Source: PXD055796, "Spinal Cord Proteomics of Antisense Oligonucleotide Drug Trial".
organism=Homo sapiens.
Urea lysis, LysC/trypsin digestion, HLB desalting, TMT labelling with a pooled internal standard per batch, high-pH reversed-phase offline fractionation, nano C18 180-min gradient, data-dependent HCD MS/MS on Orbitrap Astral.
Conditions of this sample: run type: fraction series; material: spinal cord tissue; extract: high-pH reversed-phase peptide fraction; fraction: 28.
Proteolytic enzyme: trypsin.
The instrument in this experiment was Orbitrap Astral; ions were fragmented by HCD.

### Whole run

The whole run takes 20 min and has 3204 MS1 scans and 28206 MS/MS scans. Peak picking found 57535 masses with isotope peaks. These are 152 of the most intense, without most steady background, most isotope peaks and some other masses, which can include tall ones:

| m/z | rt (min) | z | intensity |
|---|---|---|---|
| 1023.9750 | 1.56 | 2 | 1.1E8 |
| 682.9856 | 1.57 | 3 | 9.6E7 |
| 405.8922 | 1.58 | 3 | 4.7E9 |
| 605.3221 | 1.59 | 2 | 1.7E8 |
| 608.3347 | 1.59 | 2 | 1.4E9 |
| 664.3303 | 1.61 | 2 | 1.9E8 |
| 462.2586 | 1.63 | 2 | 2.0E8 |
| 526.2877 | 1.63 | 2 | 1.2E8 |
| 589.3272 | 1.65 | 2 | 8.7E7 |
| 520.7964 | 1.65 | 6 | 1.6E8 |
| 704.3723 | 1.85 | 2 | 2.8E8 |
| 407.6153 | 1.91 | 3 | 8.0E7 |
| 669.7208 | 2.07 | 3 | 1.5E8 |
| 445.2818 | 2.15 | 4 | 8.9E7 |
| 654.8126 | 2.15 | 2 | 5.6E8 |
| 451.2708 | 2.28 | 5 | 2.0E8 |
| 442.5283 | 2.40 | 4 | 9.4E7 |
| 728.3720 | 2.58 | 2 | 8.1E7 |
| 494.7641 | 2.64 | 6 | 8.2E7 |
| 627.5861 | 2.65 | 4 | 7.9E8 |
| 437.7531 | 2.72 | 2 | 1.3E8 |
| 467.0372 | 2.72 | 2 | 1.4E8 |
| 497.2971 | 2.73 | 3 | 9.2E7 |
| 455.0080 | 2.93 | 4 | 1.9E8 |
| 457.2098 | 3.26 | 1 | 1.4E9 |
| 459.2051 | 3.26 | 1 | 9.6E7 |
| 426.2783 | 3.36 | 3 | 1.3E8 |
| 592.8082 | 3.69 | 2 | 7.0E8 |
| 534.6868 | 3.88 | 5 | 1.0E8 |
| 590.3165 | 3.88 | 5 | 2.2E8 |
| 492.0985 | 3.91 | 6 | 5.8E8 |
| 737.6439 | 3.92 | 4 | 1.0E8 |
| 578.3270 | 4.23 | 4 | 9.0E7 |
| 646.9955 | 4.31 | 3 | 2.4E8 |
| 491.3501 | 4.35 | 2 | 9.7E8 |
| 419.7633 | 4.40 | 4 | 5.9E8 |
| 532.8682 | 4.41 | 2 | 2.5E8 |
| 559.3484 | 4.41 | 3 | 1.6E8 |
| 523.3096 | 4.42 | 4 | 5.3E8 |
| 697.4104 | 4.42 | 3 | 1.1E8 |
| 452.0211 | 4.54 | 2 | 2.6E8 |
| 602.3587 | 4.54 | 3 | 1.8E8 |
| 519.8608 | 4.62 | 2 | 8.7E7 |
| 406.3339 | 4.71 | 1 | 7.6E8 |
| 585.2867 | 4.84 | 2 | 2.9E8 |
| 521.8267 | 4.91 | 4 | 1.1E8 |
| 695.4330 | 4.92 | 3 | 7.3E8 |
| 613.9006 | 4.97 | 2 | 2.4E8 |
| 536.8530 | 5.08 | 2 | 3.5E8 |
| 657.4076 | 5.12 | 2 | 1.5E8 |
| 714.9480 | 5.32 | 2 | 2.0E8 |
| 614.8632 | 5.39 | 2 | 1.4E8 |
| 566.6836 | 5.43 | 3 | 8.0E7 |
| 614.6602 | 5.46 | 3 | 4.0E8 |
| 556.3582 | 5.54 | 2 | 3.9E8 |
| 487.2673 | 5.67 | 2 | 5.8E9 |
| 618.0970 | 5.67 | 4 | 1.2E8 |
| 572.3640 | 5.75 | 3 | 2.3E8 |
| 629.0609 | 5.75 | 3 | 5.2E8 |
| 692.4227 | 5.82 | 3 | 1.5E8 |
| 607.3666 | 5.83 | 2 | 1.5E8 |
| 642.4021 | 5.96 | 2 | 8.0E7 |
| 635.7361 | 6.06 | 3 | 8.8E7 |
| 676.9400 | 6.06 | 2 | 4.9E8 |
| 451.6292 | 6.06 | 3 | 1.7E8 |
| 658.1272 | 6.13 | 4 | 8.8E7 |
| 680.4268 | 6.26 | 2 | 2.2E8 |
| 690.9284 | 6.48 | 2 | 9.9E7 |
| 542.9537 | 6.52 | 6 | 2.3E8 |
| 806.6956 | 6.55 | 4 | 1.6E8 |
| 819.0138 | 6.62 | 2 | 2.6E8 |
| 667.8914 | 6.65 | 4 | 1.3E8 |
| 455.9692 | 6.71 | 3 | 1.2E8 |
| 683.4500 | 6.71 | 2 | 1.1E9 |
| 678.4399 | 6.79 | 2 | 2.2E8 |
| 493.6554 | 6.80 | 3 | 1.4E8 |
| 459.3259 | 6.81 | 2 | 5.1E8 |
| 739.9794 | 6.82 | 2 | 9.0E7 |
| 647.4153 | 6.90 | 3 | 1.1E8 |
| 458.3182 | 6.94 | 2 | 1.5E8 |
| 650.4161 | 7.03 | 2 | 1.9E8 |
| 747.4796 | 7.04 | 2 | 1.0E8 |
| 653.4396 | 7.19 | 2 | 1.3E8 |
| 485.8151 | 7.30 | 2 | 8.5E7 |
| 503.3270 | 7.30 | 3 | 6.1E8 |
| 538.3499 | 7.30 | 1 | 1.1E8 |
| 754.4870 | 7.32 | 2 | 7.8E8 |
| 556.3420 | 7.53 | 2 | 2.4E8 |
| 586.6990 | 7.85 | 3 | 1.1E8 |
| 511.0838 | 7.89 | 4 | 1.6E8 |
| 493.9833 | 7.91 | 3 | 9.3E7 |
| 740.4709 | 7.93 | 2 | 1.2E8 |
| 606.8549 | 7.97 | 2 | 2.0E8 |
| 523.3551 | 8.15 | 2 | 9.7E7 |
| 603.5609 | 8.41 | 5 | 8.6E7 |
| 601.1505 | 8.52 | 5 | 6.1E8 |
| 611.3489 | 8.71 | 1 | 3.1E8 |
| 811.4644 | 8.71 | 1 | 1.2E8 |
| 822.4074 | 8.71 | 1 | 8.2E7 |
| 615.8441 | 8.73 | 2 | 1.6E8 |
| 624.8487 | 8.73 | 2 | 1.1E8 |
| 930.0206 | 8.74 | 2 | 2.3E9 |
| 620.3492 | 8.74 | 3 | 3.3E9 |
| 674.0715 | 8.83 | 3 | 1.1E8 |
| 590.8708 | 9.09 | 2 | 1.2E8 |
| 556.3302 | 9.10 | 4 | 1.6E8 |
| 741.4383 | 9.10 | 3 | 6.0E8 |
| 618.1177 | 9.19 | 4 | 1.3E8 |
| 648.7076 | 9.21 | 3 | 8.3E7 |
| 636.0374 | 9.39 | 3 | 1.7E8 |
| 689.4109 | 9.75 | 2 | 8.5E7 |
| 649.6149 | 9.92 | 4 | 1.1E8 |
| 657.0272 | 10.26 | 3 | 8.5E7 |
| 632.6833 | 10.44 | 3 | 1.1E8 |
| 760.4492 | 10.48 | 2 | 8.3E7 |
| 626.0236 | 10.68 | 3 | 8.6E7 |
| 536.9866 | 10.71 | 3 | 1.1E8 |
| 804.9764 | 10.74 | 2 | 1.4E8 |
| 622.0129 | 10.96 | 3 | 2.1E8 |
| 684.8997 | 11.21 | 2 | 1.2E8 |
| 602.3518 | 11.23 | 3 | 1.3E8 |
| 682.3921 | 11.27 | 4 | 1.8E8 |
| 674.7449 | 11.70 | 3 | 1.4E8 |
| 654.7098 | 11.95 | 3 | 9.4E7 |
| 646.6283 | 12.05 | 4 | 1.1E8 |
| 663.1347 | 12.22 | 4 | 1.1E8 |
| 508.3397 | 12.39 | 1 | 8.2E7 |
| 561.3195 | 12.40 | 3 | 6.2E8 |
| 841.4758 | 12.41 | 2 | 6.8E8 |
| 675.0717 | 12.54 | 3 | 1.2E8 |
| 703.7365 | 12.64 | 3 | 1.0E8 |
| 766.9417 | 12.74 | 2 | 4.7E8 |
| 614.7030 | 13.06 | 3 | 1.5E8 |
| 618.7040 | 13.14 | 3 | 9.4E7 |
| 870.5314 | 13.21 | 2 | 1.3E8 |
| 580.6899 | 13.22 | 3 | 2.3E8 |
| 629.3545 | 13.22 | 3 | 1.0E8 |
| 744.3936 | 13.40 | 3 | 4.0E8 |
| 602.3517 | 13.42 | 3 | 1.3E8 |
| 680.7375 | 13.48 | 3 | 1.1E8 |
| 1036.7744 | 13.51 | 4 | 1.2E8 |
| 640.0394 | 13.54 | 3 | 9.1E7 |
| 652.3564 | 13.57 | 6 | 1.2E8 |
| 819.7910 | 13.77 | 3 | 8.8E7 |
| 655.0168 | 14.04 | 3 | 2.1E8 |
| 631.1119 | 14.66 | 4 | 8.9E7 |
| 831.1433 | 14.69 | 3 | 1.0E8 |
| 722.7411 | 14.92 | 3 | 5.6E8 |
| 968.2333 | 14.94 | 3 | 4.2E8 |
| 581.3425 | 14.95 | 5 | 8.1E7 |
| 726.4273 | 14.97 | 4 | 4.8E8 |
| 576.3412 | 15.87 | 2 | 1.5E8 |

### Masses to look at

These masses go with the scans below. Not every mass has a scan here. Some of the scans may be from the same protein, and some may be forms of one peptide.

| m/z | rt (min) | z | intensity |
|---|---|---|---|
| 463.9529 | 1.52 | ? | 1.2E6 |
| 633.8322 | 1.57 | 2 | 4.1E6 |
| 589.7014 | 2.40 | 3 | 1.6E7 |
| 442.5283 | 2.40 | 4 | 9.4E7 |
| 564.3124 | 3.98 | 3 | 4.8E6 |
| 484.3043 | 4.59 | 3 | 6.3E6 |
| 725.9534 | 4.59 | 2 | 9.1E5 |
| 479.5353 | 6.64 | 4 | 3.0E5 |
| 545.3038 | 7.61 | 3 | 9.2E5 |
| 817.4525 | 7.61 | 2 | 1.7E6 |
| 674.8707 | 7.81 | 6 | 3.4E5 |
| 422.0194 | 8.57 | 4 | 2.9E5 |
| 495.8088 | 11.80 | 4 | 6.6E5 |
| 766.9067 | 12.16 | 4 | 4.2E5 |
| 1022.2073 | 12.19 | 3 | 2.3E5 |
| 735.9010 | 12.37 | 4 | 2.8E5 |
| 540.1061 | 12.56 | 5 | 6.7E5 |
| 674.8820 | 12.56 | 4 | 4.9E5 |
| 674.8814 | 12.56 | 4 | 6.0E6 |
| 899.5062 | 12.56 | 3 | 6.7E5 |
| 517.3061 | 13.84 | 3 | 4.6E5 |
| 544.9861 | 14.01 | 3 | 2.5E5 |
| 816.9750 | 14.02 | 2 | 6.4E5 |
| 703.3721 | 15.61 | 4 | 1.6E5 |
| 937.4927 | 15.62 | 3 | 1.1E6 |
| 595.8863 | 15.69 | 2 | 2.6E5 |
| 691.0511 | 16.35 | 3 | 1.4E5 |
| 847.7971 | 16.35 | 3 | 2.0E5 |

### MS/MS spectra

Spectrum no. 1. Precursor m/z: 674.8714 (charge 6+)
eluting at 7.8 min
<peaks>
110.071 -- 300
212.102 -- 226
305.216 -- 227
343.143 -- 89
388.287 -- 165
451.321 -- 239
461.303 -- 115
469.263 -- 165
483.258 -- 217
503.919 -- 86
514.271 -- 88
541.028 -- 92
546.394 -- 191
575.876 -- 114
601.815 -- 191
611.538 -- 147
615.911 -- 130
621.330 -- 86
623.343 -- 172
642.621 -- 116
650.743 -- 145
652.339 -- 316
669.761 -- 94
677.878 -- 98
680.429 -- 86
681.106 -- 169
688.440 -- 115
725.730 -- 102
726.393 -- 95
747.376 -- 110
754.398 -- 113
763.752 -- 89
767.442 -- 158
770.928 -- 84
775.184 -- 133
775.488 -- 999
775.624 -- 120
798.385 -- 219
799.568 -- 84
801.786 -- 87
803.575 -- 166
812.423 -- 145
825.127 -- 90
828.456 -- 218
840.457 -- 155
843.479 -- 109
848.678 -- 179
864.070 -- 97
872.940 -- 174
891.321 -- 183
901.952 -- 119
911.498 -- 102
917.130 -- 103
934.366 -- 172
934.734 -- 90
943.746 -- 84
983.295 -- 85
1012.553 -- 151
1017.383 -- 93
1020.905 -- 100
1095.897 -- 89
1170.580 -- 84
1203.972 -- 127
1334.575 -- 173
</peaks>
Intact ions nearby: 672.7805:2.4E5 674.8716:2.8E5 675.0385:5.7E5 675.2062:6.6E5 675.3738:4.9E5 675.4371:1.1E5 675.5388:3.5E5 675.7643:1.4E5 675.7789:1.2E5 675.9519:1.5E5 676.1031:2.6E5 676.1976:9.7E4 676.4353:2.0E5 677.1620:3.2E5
Peptide call: [TMTpro]-ALSDHHIYLEGTLLK[TMTpro]PNMVTPGHAC[Carbamidomethyl]TQK[TMTpro] - 99%
Source protein: Fructose-bisphosphate aldolase A (ALDOA, P04075)
Labelled peaks:
m/z 110.071: H immonium
m/z 305.216: whole tag
m/z 343.143: internal-PNM
m/z 451.321: y_1
m/z 483.258: b_6(2+)
m/z 514.271: b_11(3+)
m/z 601.815: y_8(2+)
m/z 621.330: b_8(2+)
m/z 623.343: b_14(3+)
m/z 652.339: y_9(2+)
m/z 677.878: b_9(2+)
m/z 680.429: y_3
m/z 726.393: y_14(3+)
m/z 767.442: b_15(3+)
m/z 801.786: y_16(3+)
m/z 812.423: b_12-H2O(2+)
m/z 828.456: b_5
m/z 840.457: y_4
m/z 872.940: y_13(2+)
m/z 911.498: y_5

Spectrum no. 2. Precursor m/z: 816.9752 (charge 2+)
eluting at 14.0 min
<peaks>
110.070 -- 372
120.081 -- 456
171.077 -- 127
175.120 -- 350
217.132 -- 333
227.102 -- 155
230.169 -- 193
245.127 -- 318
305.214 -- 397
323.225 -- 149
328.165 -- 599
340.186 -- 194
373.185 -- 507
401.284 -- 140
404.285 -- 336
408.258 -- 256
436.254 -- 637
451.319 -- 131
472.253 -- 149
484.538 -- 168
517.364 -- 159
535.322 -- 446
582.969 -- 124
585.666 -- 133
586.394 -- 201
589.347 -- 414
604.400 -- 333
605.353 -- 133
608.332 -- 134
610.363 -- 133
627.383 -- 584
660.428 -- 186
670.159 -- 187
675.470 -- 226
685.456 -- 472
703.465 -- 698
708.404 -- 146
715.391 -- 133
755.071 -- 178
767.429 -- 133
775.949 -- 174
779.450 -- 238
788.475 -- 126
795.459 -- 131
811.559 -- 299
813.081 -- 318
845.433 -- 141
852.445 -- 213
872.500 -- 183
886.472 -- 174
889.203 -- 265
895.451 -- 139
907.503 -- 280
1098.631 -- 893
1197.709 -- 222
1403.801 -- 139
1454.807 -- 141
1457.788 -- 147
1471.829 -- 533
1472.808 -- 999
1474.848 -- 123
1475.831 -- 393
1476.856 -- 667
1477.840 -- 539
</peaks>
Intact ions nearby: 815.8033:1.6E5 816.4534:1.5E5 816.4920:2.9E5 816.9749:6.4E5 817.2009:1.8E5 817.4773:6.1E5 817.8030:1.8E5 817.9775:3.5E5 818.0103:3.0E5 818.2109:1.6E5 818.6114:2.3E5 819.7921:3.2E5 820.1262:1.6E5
Peptide call: [TMTpro]-MVPFQVPEILR - 99%
Source protein: ATP-dependent RNA helicase DHX30 (DHX30, Q7L2E3)
Labelled peaks:
m/z 120.081: F immonium
m/z 175.120: y_1
m/z 305.214: whole tag
m/z 340.186: internal-PEI
m/z 373.185: internal-PFQ
m/z 401.284: y_3
m/z 408.258: a_1
m/z 436.254: b_1
m/z 472.253: internal-VPFQ
m/z 535.322: b_2
m/z 610.363: y_5-NH3
m/z 627.383: y_5
m/z 779.450: b_4
m/z 907.503: b_5
m/z 1098.631: y_9
m/z 1197.709: y_10

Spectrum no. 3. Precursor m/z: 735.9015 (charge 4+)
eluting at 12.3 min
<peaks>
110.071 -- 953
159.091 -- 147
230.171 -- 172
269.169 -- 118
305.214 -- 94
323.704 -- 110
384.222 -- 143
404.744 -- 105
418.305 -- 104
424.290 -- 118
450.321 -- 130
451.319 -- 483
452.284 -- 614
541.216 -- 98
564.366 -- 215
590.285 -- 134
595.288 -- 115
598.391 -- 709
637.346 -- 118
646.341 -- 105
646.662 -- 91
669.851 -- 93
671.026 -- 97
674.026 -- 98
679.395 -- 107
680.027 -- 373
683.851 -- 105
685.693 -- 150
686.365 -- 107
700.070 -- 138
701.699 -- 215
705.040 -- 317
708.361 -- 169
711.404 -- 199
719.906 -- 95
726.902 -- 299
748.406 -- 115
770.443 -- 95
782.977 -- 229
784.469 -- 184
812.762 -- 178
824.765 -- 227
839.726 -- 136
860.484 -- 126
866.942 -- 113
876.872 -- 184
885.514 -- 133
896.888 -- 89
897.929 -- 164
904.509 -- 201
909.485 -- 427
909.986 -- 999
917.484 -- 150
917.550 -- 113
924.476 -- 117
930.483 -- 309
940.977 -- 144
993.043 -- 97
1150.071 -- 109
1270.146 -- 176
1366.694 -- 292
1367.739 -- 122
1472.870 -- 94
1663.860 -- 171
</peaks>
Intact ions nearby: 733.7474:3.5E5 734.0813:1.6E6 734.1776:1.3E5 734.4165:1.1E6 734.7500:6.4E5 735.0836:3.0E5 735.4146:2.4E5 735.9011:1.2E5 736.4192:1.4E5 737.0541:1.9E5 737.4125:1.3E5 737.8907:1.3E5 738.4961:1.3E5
Peptide call: [TMTpro]-FPPVLLRPGEEYDHTTWFK[TMTpro] - 90%
Source protein: Galactose mutarotase (GALM, Q96C23)
Labelled peaks:
m/z 110.071: H immonium
m/z 159.091: W immonium
m/z 305.214: whole tag
m/z 384.222: y_3-NH3(2+)
m/z 424.290: a_1
m/z 451.319: y_1
m/z 452.284: b_1
m/z 564.366: b_7(2+)
m/z 598.391: y_2
m/z 770.443: b_11(2+)
m/z 784.469: y_3
m/z 885.514: y_4
m/z 909.485: b_13(2+)

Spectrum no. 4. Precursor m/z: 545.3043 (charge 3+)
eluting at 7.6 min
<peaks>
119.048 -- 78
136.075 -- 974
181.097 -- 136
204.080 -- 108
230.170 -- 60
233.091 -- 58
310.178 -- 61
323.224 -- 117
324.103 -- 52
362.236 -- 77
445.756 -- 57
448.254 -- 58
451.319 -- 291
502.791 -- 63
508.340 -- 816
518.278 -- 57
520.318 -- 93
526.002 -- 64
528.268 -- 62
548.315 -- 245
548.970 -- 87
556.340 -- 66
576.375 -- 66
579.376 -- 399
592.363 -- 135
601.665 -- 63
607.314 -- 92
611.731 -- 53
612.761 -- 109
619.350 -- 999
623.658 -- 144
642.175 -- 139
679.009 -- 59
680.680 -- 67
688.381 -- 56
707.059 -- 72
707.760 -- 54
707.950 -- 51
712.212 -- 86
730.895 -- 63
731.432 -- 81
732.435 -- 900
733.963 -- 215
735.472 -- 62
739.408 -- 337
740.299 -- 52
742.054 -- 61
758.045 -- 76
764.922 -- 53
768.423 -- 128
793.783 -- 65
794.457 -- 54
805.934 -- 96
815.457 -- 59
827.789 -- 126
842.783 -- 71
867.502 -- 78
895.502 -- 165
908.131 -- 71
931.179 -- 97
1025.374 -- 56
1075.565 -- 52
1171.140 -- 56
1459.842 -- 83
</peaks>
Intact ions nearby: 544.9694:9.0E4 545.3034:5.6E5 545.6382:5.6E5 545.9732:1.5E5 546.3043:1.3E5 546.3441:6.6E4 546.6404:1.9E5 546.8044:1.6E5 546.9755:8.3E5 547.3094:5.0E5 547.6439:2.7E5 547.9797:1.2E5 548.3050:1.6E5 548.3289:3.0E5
Peptide call: [TMTpro]-GWALYC[Carbamidomethyl]AGK[TMTpro] - 99%
Source protein: Sepiapterin reductase (SPR, P35270)
Labelled peaks:
m/z 136.075: Y immonium
m/z 324.103: internal-YC[Carbamidomethyl]
m/z 362.236: b_1
m/z 451.319: y_1
m/z 508.340: y_2
m/z 520.318: a_2
m/z 548.315: b_2
m/z 579.376: y_3
m/z 619.350: b_3
m/z 732.435: b_4
m/z 739.408: y_4
m/z 867.502: a_5
m/z 895.502: b_5

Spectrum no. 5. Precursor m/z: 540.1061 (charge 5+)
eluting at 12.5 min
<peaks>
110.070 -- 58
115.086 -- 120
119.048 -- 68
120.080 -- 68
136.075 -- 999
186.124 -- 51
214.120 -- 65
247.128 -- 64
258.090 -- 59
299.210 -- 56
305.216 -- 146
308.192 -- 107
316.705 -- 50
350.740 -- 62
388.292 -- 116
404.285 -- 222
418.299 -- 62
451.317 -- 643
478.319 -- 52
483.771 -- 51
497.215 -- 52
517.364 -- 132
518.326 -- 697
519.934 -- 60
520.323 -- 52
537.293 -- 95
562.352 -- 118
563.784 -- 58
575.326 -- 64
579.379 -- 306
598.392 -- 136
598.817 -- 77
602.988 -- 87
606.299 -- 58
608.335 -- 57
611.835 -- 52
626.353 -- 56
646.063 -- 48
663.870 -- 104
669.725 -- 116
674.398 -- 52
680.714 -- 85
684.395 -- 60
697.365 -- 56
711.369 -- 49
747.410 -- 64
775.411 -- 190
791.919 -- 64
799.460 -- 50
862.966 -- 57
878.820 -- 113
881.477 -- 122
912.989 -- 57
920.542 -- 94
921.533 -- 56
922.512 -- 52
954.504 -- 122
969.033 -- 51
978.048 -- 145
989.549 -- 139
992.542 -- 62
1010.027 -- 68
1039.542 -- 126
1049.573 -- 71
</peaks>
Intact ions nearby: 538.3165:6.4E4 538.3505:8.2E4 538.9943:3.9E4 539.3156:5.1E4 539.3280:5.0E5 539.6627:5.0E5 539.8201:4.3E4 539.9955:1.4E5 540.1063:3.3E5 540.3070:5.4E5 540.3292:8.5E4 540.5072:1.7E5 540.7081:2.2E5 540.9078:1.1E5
Peptide call: [TMTpro]-VNPC[Carbamidomethyl]IGGVILFHETLYQK[TMTpro] - 90%
Source protein: Fructose-bisphosphate aldolase A (ALDOA, P04075)
Labelled peaks:
m/z 110.070: H immonium
m/z 120.080: F immonium
m/z 136.075: Y immonium
m/z 214.120: internal-GGV
m/z 258.090: internal-PC[Carbamidomethyl]
m/z 305.216: whole tag
m/z 404.285: b_1
m/z 451.317: y_1
m/z 518.326: b_2
m/z 562.352: y_2-NH3
m/z 579.379: y_2
m/z 611.835: y_7(2+)
m/z 747.410: a_4
m/z 775.411: b_4
m/z 912.989: b_14-NH3(2+)
m/z 969.033: b_15-H2O(2+)
m/z 978.048: b_15(2+)

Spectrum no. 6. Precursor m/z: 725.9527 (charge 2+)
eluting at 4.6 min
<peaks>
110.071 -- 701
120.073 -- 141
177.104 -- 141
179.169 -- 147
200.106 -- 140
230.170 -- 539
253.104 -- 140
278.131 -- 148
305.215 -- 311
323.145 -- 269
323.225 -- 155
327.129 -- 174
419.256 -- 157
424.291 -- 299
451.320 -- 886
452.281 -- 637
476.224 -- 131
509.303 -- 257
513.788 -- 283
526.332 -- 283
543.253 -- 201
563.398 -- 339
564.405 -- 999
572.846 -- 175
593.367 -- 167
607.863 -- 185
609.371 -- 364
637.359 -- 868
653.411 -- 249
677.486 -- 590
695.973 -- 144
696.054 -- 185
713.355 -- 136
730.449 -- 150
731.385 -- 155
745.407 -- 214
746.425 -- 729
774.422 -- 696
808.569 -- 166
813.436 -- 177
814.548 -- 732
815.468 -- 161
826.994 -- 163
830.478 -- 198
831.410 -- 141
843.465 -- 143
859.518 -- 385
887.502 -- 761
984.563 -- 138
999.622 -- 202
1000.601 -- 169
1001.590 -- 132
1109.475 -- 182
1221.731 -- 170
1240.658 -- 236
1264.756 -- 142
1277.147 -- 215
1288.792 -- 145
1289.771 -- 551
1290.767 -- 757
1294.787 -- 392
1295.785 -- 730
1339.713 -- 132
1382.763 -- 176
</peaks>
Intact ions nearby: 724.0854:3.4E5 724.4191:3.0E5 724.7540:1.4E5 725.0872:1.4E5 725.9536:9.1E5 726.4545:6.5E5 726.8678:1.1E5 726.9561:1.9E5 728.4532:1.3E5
Peptide call: [TMTpro]-FGQHLIK[TMTpro] - 99%
Source protein: Bis(5'-adenosyl)-triphosphatase (FHIT, P49789)
Labelled peaks:
m/z 110.071: H immonium
m/z 305.215: whole tag
m/z 323.145: internal-GQH
m/z 424.291: a_1
m/z 451.320: y_1
m/z 452.281: b_1
m/z 509.303: b_2
m/z 564.405: y_2
m/z 609.371: a_3
m/z 637.359: b_3
m/z 677.486: y_3
m/z 746.425: a_4
m/z 774.422: b_4
m/z 814.548: y_4
m/z 887.502: b_5
m/z 999.622: y_6
m/z 1000.601: b_6

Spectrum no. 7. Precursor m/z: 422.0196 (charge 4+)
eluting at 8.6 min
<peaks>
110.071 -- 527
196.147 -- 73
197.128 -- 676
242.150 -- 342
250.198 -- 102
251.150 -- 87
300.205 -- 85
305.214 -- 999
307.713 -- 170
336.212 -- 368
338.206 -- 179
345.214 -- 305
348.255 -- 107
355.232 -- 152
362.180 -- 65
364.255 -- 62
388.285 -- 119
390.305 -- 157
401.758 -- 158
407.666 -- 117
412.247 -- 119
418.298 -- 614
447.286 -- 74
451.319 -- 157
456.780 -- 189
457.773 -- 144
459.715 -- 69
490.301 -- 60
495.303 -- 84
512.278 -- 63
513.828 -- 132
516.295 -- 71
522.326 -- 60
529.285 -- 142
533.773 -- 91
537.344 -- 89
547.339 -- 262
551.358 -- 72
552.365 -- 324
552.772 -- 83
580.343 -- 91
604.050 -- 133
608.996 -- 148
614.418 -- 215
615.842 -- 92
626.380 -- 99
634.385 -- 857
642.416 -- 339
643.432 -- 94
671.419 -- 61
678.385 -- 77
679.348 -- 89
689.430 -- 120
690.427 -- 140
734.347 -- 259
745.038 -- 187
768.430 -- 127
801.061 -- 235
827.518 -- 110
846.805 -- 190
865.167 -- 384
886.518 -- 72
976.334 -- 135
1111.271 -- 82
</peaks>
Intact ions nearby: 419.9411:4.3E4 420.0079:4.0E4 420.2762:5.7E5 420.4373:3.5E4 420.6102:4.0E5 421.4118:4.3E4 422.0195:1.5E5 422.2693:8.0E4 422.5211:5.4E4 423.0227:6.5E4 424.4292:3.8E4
Peptide call: [TMTpro]-LE[Dehydrated]ILQIHTK[TMTpro] - 35%
Source protein: Transitional endoplasmic reticulum ATPase (VCP, P55072), if the peptide is right
Labelled peaks:
m/z 110.071: H immonium
m/z 305.214: whole tag
m/z 336.212: y_3-H2O(2+)
m/z 338.206: internal-E[Dehydrated]IL
m/z 345.214: y_3(2+)
m/z 355.232: internal-ILQ
m/z 390.305: a_1
m/z 401.758: y_4(2+)
m/z 418.298: b_1
m/z 451.319: y_1
m/z 456.780: y_5-H2O(2+)
m/z 522.326: y_6(2+)
m/z 552.365: y_2
m/z 614.418: a_3
m/z 634.385: y_8(2+)
m/z 642.416: b_3
m/z 671.419: y_3-H2O
m/z 689.430: y_3

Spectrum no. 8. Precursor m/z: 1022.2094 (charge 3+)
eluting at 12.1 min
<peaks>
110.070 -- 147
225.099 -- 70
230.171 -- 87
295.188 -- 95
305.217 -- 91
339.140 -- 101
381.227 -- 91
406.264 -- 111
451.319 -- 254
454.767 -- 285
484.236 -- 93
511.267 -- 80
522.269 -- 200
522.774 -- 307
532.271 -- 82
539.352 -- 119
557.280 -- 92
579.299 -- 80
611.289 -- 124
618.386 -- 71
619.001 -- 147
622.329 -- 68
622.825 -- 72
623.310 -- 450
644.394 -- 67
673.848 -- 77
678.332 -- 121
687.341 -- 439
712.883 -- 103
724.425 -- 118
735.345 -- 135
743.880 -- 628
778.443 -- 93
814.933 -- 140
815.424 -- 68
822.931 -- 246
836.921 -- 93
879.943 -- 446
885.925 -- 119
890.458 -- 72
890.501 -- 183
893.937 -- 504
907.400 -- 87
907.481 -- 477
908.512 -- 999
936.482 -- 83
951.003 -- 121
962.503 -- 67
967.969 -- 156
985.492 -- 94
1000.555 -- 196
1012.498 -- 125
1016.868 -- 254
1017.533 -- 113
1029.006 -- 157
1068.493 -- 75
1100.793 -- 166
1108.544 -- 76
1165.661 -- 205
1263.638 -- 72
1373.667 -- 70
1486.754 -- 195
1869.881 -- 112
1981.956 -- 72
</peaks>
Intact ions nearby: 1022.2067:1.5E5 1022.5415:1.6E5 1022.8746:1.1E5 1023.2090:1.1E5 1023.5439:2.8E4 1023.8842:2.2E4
Peptide call: [TMTpro]-TGPFAEHSNQLWNISAVPSWSK[TMTpro] - 99%
Source protein: Serine/threonine-protein phosphatase 2A activator (PTPA, Q15257)
Labelled peaks:
m/z 110.070: H immonium
m/z 225.099: internal-HS
m/z 339.140: internal-HSN
m/z 406.264: b_1
m/z 451.319: y_1
m/z 454.767: y_5(2+)
m/z 522.774: b_7(2+)
m/z 557.280: b_8-H2O(2+)
m/z 623.310: b_9(2+)
m/z 678.332: b_10-H2O(2+)
m/z 687.341: b_10(2+)
m/z 724.425: y_3
m/z 743.880: b_11(2+)
m/z 778.443: b_5
m/z 836.921: b_12(2+)
m/z 890.501: y_5-H2O
m/z 893.937: b_13(2+)
m/z 907.481: b_6
m/z 908.512: y_5
m/z 985.492: b_15-NH3(2+)
m/z 1165.661: y_8
m/z 1373.667: b_10
m/z 1486.754: b_11

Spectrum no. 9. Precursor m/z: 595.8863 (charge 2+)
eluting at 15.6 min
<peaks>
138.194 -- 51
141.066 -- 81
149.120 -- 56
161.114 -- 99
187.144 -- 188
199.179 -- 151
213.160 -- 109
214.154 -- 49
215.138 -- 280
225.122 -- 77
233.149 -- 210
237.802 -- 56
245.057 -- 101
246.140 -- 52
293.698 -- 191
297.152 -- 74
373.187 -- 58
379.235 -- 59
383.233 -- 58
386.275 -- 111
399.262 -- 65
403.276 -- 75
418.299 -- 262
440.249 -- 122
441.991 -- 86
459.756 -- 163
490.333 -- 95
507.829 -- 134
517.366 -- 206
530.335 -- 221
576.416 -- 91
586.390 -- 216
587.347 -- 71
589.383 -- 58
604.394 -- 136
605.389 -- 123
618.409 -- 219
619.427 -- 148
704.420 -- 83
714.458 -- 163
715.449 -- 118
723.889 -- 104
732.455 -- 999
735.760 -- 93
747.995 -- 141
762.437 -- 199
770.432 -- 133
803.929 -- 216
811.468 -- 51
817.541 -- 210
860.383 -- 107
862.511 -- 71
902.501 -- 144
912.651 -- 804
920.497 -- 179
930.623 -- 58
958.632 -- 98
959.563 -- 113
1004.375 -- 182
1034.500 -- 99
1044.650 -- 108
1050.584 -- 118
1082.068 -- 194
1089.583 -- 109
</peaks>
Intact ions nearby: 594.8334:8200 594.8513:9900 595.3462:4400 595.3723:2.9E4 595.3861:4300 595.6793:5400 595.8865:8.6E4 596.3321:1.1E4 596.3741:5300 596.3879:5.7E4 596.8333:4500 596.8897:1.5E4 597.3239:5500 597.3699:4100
Peptide call: [TMTpro]-IVSQLLTL - 95%
Source protein: Transitional endoplasmic reticulum ATPase (VCP, P55072)
Labelled peaks:
m/z 215.138: y_2-H2O
m/z 233.149: y_2
m/z 418.299: b_1
m/z 517.366: b_2
m/z 586.390: b_3-H2O
m/z 604.394: b_3
m/z 732.455: b_4
m/z 930.623: a_6
m/z 958.632: b_6

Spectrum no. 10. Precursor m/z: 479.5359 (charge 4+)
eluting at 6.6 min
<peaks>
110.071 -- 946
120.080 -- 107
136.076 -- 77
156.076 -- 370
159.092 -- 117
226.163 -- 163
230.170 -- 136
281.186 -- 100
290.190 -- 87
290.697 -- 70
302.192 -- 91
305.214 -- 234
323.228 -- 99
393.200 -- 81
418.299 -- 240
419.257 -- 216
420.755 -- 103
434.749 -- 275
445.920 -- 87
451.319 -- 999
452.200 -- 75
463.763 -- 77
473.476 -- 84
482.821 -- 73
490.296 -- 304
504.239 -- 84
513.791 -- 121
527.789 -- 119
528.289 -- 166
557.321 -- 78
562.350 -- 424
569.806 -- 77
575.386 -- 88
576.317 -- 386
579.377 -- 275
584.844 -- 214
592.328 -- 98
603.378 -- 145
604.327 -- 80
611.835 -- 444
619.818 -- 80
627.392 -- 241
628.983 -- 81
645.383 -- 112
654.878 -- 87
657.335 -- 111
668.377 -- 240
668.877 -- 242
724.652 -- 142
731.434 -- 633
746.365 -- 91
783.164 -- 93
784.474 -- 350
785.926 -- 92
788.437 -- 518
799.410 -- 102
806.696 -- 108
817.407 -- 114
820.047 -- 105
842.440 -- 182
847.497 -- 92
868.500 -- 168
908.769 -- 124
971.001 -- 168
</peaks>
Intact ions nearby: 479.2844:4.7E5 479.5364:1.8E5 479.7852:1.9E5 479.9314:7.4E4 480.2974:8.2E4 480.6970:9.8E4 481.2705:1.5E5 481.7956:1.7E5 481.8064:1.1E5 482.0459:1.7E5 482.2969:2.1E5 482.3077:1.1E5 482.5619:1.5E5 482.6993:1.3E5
Peptide call: [TMTpro]-NALQHWPALQK[TMTpro] with an M+1 precursor - 99%
Source protein: Bifunctional peptidase and (3S)-lysyl hydroxylase JMJD7 (JMJD7, P0C870) (or a close relative)
Labelled peaks:
m/z 110.071: H immonium
m/z 159.092: W immonium
m/z 226.163: y_1(2+)
m/z 290.190: y_2(2+)
m/z 305.214: whole tag
m/z 419.257: b_1
m/z 434.749: b_5(2+)
m/z 451.319: y_1
m/z 452.200: internal-QHW
m/z 490.296: b_2
m/z 527.789: b_6(2+)
m/z 528.289: b_6(2+) 13C
m/z 562.350: y_2-NH3
m/z 575.386: a_3
m/z 576.317: b_7(2+)
m/z 579.377: y_2
m/z 603.378: b_3
m/z 611.835: b_8(2+)
m/z 668.377: b_9(2+)
m/z 668.877: b_9(2+) 13C
m/z 731.434: b_4
m/z 868.500: b_5

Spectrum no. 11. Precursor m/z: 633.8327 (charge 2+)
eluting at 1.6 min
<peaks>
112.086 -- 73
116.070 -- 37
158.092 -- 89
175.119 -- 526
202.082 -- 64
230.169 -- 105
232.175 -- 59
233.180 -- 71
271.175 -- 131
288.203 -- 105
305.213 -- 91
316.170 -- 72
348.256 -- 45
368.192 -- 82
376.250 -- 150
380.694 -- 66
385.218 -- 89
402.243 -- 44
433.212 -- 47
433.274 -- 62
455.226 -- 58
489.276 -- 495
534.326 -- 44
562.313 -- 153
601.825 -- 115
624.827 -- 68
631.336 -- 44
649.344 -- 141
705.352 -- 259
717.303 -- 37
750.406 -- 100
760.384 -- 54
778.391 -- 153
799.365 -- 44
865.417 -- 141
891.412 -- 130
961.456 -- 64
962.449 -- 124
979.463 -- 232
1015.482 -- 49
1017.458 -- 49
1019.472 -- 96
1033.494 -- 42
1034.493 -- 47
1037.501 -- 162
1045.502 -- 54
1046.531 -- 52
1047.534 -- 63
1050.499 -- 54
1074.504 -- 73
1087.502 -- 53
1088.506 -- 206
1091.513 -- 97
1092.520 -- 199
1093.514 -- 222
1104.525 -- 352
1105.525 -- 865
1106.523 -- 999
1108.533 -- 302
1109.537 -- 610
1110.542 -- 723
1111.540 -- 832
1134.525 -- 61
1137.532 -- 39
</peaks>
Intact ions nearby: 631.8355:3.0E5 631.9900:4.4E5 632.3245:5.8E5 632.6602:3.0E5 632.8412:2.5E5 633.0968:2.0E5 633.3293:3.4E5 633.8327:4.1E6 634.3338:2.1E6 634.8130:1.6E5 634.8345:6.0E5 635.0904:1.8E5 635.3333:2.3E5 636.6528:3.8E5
Peptide call: [TMTpro]-AGESESNLR - 99%
Source protein: Transitional endoplasmic reticulum ATPase (VCP, P55072)
Labelled peaks:
m/z 112.086: R-NH3 immonium
m/z 158.092: y_1-NH3
m/z 175.119: y_1
m/z 271.175: y_2-NH3
m/z 288.203: y_2
m/z 305.213: whole tag
m/z 348.256: a_1
m/z 376.250: b_1
m/z 385.218: y_3-NH3
m/z 402.243: y_3
m/z 433.274: b_2
m/z 489.276: y_4
m/z 534.326: a_3
m/z 562.313: b_3
m/z 624.827: p-H2O(2+)
m/z 631.336: b_4-H2O
m/z 649.344: b_4
m/z 705.352: y_6
m/z 760.384: b_5-H2O
m/z 778.391: b_5
m/z 865.417: b_6
m/z 891.412: y_8
m/z 961.456: b_7-H2O
m/z 979.463: b_7

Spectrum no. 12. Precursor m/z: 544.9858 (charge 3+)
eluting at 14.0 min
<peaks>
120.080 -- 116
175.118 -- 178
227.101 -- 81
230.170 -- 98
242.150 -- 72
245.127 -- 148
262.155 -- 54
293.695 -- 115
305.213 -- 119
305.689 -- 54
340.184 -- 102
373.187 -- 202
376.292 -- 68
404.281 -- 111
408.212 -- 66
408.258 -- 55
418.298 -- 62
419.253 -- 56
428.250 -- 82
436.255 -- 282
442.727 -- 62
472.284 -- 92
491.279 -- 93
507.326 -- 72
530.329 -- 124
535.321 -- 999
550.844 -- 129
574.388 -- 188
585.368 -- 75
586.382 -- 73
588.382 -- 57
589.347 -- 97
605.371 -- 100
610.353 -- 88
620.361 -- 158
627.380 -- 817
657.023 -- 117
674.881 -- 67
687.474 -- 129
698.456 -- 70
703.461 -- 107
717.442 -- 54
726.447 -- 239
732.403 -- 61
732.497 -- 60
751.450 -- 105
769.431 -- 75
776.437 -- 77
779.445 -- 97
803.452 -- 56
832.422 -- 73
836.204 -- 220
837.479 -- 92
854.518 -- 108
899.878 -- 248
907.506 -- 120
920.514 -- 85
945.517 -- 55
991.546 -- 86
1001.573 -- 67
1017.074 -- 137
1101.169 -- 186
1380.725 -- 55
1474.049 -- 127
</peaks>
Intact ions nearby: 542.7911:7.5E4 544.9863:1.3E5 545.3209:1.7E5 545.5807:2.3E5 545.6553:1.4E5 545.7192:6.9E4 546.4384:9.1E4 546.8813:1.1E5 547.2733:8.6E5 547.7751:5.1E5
The same neutral mass as scan 2, in a different charge state and at about the same time. Shared peaks include scan 2's b_1, b_2, b_4, b_5, y_1 and y_5.
Peptide call: [TMTpro]-MVPFQVPEILR - 99%
Source protein: ATP-dependent RNA helicase DHX30 (DHX30, Q7L2E3)
Labelled peaks:
m/z 120.080: F immonium
m/z 175.118: y_1
m/z 227.101: internal-PE
m/z 245.127: internal-PF
m/z 305.213: whole tag
m/z 340.184: internal-PEI
m/z 373.187: internal-PFQ
m/z 408.258: a_1
m/z 436.255: b_1
m/z 507.326: a_2
m/z 530.329: y_4
m/z 535.321: b_2
m/z 610.353: y_5-NH3
m/z 627.380: y_5
m/z 726.447: y_6
m/z 751.450: a_4
m/z 779.445: b_4
m/z 837.479: y_7-NH3
m/z 854.518: y_7
m/z 907.506: b_5
m/z 1001.573: y_8

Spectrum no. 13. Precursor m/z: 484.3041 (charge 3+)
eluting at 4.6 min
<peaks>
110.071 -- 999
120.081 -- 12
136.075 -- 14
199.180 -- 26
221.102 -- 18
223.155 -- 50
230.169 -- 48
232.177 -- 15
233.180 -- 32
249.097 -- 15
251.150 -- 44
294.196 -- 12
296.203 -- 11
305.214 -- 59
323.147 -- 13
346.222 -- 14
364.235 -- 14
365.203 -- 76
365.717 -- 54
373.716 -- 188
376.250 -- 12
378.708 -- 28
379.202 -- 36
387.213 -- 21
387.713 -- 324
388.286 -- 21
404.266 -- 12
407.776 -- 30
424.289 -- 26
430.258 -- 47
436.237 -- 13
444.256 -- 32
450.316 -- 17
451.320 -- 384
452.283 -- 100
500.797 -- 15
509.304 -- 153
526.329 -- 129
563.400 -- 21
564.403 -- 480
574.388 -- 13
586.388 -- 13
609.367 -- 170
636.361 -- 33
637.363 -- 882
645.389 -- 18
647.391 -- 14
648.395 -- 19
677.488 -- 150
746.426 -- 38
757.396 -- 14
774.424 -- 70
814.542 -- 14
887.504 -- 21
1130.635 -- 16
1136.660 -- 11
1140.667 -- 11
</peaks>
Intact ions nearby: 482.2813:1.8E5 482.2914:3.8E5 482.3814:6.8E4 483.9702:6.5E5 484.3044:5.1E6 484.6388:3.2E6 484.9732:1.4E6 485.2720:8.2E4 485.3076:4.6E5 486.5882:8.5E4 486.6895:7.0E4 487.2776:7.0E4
The same neutral mass as scan 6, at another charge and at about the same time. Recurring here: scan 6's b_2, b_3, b_4, b_5, y_1, y_2, y_3 and y_4.
Peptide call: [TMTpro]-FGQHLIK[TMTpro] - 99%
Source protein: Bis(5'-adenosyl)-triphosphatase (FHIT, P49789)
Labelled peaks:
m/z 110.071: H immonium
m/z 120.081: F immonium
m/z 223.155: internal-HL-CO
m/z 251.150: internal-HL
m/z 305.214: whole tag
m/z 323.147: internal-GQH
m/z 364.235: internal-HLI
m/z 378.708: b_4-H2O(2+)
m/z 379.202: b_4-NH3(2+)
m/z 387.713: b_4(2+)
m/z 407.776: y_4(2+)
m/z 424.289: a_1
m/z 444.256: b_5(2+)
m/z 451.320: y_1
m/z 452.283: b_1
m/z 500.797: b_6(2+)
m/z 509.304: b_2
m/z 564.403: y_2
m/z 609.367: a_3
m/z 637.363: b_3
m/z 677.488: y_3
m/z 746.426: a_4
m/z 757.396: b_4-NH3
m/z 774.424: b_4
m/z 814.542: y_4
m/z 887.504: b_5

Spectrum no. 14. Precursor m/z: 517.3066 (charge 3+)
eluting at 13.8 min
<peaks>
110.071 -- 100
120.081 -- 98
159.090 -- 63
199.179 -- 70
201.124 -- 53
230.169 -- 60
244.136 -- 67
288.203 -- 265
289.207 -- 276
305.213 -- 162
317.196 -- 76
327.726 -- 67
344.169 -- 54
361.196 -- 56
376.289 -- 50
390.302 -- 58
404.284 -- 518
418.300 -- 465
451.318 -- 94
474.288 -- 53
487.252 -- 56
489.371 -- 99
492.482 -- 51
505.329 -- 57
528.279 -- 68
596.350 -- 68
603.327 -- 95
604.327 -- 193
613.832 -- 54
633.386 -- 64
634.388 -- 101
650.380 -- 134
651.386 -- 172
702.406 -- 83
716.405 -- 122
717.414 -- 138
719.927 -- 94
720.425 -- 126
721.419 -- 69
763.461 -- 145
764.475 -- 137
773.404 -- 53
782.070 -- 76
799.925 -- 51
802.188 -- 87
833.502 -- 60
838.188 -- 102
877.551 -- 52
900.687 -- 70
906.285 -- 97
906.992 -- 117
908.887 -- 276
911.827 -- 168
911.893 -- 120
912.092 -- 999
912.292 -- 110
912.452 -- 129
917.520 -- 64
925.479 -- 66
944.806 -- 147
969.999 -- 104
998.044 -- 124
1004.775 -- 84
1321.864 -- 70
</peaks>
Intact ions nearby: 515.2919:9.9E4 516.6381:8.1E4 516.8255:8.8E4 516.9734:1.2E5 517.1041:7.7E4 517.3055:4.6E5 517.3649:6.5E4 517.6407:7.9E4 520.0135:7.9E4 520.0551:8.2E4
Peptide call: [TMTpro]-LSQSLLELWR with an M+1 precursor - 99%
Source protein: ATP-dependent RNA helicase DHX30 (DHX30, Q7L2E3)
Labelled peaks:
m/z 159.090: W immonium
m/z 305.213: whole tag
m/z 344.169: y_2-NH3
m/z 361.196: y_2
m/z 390.302: a_1
m/z 418.300: b_1
m/z 474.288: y_3
m/z 505.329: b_2
m/z 603.327: y_4
m/z 604.327: y_4 13C
m/z 633.386: b_3
m/z 634.388: b_3 13C
m/z 702.406: b_4-H2O
m/z 716.405: y_5
m/z 717.414: y_5 13C
m/z 720.425: b_4
m/z 833.502: b_5

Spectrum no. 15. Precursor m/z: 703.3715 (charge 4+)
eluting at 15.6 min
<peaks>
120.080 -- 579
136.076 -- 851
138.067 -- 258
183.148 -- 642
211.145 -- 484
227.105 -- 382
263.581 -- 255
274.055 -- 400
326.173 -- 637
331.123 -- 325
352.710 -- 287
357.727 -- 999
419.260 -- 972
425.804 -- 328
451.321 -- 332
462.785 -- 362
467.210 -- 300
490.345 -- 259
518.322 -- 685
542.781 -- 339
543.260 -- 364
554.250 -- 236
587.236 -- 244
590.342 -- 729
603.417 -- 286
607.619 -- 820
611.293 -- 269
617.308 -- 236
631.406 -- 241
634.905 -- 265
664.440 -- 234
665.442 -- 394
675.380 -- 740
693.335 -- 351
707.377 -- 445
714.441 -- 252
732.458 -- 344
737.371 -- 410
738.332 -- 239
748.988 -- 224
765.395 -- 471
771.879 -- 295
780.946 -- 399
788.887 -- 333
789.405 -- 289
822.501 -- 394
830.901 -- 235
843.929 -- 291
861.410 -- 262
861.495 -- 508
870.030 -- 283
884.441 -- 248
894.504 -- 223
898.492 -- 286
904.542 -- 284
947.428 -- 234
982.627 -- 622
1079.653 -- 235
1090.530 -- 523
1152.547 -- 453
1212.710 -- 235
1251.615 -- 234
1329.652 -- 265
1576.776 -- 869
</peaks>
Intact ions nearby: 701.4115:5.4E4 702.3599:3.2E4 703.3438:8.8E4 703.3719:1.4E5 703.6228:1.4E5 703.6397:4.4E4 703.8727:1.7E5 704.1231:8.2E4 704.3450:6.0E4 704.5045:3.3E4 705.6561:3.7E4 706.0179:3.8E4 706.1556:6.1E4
Peptide call: [TMTpro]-NVITEPIYPEVVHMFAVNMFR - 99%
Source protein: Serine/threonine-protein phosphatase 2A 56 kDa regulatory subunit gamma isoform (PPP2R5C, Q13362)
Labelled peaks:
m/z 120.080: F immonium
m/z 136.076: Y immonium
m/z 419.260: b_1
m/z 518.322: b_2
m/z 603.417: a_3
m/z 631.406: b_3
m/z 693.335: internal-PEVVHM
m/z 714.441: b_4-H2O
m/z 732.458: b_4
m/z 737.371: y_6
m/z 788.887: y_13(2+)
m/z 861.410: y_14-H2O(2+)
m/z 861.495: b_5
m/z 884.441: y_7
m/z 898.492: b_13(2+)
m/z 1090.530: y_18(2+)
m/z 1152.547: y_9
m/z 1251.615: y_10
m/z 1576.776: y_13

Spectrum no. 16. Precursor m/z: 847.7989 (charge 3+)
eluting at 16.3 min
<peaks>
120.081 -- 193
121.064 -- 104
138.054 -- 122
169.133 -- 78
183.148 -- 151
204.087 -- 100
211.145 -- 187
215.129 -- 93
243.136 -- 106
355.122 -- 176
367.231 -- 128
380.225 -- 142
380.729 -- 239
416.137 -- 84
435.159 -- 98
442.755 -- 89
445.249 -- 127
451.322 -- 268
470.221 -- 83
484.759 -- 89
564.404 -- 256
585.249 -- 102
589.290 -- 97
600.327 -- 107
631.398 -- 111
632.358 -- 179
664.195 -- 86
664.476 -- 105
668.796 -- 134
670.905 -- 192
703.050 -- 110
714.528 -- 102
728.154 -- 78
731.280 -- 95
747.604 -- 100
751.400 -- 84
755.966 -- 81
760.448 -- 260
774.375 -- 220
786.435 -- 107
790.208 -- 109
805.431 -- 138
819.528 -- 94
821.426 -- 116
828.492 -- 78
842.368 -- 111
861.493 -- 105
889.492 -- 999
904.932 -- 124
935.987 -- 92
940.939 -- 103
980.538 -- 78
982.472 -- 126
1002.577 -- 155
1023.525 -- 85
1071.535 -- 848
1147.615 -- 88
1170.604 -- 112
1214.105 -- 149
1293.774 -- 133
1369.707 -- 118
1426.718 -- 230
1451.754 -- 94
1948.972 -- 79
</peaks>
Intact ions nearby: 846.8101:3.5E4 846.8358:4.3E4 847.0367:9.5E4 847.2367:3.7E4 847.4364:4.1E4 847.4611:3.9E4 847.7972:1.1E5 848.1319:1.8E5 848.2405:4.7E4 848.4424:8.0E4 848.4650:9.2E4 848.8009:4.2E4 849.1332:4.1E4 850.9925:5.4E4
Peptide call: [TMTpro]-GGDLIEILGAQVPSLPWC[Carbamidomethyl]VGR - 90%
Source protein: SH3 domain and tetratricopeptide repeat-containing protein 1 (SH3TC1, Q8TE82)
Labelled peaks:
m/z 760.448: b_5
m/z 774.375: y_6
m/z 861.493: a_6
m/z 889.492: b_6
m/z 1002.577: b_7
m/z 1071.535: y_9
m/z 1170.604: y_10
m/z 1369.707: y_12
m/z 1426.718: y_13

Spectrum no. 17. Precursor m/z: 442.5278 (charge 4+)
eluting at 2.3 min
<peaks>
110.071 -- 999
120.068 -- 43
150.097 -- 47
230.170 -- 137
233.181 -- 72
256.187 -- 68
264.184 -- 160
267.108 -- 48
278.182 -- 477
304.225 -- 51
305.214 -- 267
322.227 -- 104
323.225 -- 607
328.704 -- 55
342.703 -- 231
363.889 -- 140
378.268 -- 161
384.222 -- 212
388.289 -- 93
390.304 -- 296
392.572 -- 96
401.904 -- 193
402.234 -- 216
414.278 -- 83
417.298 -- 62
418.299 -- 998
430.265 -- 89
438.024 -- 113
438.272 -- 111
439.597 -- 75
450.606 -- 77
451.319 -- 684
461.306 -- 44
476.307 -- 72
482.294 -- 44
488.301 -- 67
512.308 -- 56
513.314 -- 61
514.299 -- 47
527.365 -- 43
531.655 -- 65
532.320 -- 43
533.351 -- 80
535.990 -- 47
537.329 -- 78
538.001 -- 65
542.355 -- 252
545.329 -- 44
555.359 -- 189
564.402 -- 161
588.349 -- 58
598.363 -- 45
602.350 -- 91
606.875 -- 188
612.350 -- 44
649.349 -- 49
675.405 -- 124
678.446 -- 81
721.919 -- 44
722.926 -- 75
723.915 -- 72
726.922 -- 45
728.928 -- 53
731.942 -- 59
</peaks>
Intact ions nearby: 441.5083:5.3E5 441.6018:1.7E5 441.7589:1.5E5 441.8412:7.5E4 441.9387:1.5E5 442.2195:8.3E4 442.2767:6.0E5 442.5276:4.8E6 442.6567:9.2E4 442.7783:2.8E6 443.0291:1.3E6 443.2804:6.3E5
Peptide call: [TMTpro]-LHEAEK[TMTpro]K[TMTpro] - 85%
Source protein: Centromere protein F (CENPF, P49454)
Labelled peaks:
m/z 110.071: H immonium
m/z 267.108: internal-HE
m/z 278.182: b_2(2+)
m/z 305.214: whole tag
m/z 342.703: b_3(2+)
m/z 390.304: a_1
m/z 418.299: b_1
m/z 438.024: p-H2O(4+)
m/z 438.272: p-NH3(4+)
m/z 439.597: b_6(3+)
m/z 450.606: y_6(3+)
m/z 451.319: y_1
m/z 527.365: a_2
m/z 533.351: y_4-H2O(2+)
m/z 542.355: y_4(2+)
m/z 555.359: b_2
m/z 598.363: y_5-NH3(2+)
m/z 606.875: y_5(2+)
m/z 675.405: y_6(2+)

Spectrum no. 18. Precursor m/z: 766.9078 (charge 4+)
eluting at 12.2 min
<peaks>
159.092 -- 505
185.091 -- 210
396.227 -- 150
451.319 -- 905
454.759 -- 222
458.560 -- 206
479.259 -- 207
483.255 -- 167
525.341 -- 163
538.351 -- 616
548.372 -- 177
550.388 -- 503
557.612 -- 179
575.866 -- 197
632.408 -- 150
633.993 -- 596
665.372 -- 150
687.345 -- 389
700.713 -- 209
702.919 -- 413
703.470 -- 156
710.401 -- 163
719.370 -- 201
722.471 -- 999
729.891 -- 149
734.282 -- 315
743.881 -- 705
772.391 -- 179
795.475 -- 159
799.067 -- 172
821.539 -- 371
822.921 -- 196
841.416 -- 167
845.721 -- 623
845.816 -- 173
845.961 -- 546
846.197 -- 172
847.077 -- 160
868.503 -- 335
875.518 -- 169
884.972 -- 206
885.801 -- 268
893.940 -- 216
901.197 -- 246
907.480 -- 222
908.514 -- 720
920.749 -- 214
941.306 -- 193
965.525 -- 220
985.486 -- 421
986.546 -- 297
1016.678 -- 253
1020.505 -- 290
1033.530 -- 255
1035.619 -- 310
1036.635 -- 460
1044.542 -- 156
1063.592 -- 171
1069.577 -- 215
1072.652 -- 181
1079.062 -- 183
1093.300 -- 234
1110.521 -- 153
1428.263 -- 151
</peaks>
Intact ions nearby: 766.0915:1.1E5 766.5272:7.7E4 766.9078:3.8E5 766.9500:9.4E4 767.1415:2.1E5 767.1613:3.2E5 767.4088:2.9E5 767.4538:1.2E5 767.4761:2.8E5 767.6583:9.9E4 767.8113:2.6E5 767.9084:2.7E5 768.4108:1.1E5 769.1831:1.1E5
Same neutral mass as scan 8, in a different charge state and at about the same time. Shared peaks include scan 8's b_6, b_10(2+), b_11(2+), b_13(2+), y_1, y_5 and y_5(2+).
Peptide call: [TMTpro]-TGPFAEHSNQLWNISAVPSWSK[TMTpro] - 90%
Source protein: Serine/threonine-protein phosphatase 2A activator (PTPA, Q15257)
Labelled peaks:
m/z 159.092: W immonium
m/z 451.319: y_1
m/z 454.759: y_5(2+)
m/z 538.351: y_2
m/z 687.345: b_10(2+)
m/z 743.881: b_11(2+)
m/z 893.940: b_13(2+)
m/z 907.480: b_6
m/z 908.514: y_5
m/z 985.486: b_15-NH3(2+)
m/z 1020.505: b_16-H2O(2+)
m/z 1044.542: b_7
m/z 1079.062: b_17(2+)

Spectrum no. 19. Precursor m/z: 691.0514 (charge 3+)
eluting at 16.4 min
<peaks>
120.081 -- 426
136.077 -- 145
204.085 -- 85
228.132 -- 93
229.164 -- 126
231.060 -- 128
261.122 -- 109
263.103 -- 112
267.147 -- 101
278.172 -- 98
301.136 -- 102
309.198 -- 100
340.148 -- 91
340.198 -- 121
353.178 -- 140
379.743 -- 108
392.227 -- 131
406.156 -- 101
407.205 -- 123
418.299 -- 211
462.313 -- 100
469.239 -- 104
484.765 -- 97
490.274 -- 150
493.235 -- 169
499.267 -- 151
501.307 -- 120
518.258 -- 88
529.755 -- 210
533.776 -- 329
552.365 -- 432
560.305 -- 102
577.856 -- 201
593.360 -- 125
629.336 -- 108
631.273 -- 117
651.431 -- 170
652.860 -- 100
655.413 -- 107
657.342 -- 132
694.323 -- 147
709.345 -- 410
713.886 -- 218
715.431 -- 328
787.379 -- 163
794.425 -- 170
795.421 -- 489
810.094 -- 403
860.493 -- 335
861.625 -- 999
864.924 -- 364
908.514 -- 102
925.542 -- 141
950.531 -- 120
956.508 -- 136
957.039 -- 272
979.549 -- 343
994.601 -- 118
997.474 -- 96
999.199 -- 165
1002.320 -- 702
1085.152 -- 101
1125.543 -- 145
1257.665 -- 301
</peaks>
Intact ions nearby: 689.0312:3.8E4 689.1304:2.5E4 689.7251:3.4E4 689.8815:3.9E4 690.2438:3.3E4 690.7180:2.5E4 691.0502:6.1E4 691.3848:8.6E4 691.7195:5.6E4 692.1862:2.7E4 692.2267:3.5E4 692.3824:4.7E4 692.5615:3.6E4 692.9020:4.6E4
Peptide call: [TMTpro]-LFDDLAMFVYTK[TMTpro] - 99%
Source protein: Peroxisomal membrane protein 11C (PEX11G, Q96HA9)
Labelled peaks:
m/z 120.081: F immonium
m/z 136.077: Y immonium
m/z 418.299: b_1
m/z 552.365: y_2
m/z 715.431: y_3
m/z 795.421: b_4
m/z 908.514: b_5
m/z 979.549: b_6
m/z 1257.665: b_8

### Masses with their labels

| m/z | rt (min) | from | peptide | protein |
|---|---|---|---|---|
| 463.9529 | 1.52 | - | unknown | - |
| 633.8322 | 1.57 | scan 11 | [TMTpro]-AGESESNLR | VCP |
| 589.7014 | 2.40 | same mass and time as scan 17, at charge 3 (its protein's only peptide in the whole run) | [TMTpro]-LHEAEK[TMTpro]K[TMTpro] | CENPF (rests on one peptide) |
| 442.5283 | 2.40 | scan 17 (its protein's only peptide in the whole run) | [TMTpro]-LHEAEK[TMTpro]K[TMTpro] | CENPF (rests on one peptide) |
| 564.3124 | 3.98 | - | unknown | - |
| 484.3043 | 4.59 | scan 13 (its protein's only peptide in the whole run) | [TMTpro]-FGQHLIK[TMTpro] | FHIT (rests on one peptide) |
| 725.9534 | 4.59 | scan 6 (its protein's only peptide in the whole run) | [TMTpro]-FGQHLIK[TMTpro] | FHIT (rests on one peptide) |
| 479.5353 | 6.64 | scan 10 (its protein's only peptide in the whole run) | [TMTpro]-NALQHWPALQK[TMTpro] with an M+1 precursor | JMJD7 (or a close relative) (rests on one peptide) |
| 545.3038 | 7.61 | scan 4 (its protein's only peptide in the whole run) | [TMTpro]-GWALYC[Carbamidomethyl]AGK[TMTpro] | SPR (rests on one peptide) |
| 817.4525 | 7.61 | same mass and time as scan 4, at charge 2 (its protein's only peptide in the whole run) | [TMTpro]-GWALYC[Carbamidomethyl]AGK[TMTpro] | SPR (rests on one peptide) |
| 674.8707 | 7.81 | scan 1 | [TMTpro]-ALSDHHIYLEGTLLK[TMTpro]PNMVTPGHAC[Carbamidomethyl]TQK[TMTpro] | ALDOA |
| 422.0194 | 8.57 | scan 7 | [TMTpro]-LE[Dehydrated]ILQIHTK[TMTpro] (only a guess) | VCP, if the peptide is right |
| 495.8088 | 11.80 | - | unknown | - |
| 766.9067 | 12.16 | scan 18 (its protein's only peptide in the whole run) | [TMTpro]-TGPFAEHSNQLWNISAVPSWSK[TMTpro] | PTPA (rests on one peptide) |
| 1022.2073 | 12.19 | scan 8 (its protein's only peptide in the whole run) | [TMTpro]-TGPFAEHSNQLWNISAVPSWSK[TMTpro] | PTPA (rests on one peptide) |
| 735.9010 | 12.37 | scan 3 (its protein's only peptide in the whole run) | [TMTpro]-FPPVLLRPGEEYDHTTWFK[TMTpro] | GALM (rests on one peptide) |
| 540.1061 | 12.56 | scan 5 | [TMTpro]-VNPC[Carbamidomethyl]IGGVILFHETLYQK[TMTpro] | ALDOA |
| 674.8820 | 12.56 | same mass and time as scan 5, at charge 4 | [TMTpro]-VNPC[Carbamidomethyl]IGGVILFHETLYQK[TMTpro] | ALDOA |
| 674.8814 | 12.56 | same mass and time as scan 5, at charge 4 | [TMTpro]-VNPC[Carbamidomethyl]IGGVILFHETLYQK[TMTpro] | ALDOA |
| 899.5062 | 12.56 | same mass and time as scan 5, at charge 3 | [TMTpro]-VNPC[Carbamidomethyl]IGGVILFHETLYQK[TMTpro] | ALDOA |
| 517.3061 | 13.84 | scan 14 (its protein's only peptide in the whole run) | [TMTpro]-LSQSLLELWR with an M+1 precursor | DHX30 (rests on one peptide) |
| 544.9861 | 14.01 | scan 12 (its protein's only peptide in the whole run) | [TMTpro]-MVPFQVPEILR | DHX30 (rests on one peptide) |
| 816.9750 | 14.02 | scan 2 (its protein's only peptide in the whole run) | [TMTpro]-MVPFQVPEILR | DHX30 (rests on one peptide) |
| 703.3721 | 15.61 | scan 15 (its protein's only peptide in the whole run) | [TMTpro]-NVITEPIYPEVVHMFAVNMFR | PPP2R5C (rests on one peptide) |
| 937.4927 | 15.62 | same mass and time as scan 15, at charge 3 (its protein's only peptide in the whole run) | [TMTpro]-NVITEPIYPEVVHMFAVNMFR | PPP2R5C (rests on one peptide) |
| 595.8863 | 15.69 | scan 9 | [TMTpro]-IVSQLLTL | VCP |
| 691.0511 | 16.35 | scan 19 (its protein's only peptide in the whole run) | [TMTpro]-LFDDLAMFVYTK[TMTpro] | PEX11G (rests on one peptide) |
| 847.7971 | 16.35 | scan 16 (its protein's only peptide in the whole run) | [TMTpro]-GGDLIEILGAQVPSLPWC[Carbamidomethyl]VGR | SH3TC1 (rests on one peptide) |

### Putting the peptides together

- Scans 1 and 5: 2 peptides of Fructose-bisphosphate aldolase A (ALDOA, P04075). These scans cover residues 70-87 and 216-243 of its 364 residues.
- Scans 2, 12 and 14: 2 peptides of ATP-dependent RNA helicase DHX30 (DHX30, Q7L2E3). These scans cover residues 413-422 and 803-813 of its 1194 residues.
- Scans 9 and 11: 2 peptides of Transitional endoplasmic reticulum ATPase (VCP, P55072). These scans cover residues 279-287 and 324-331 of its 806 residues. Scan 7 may belong here too.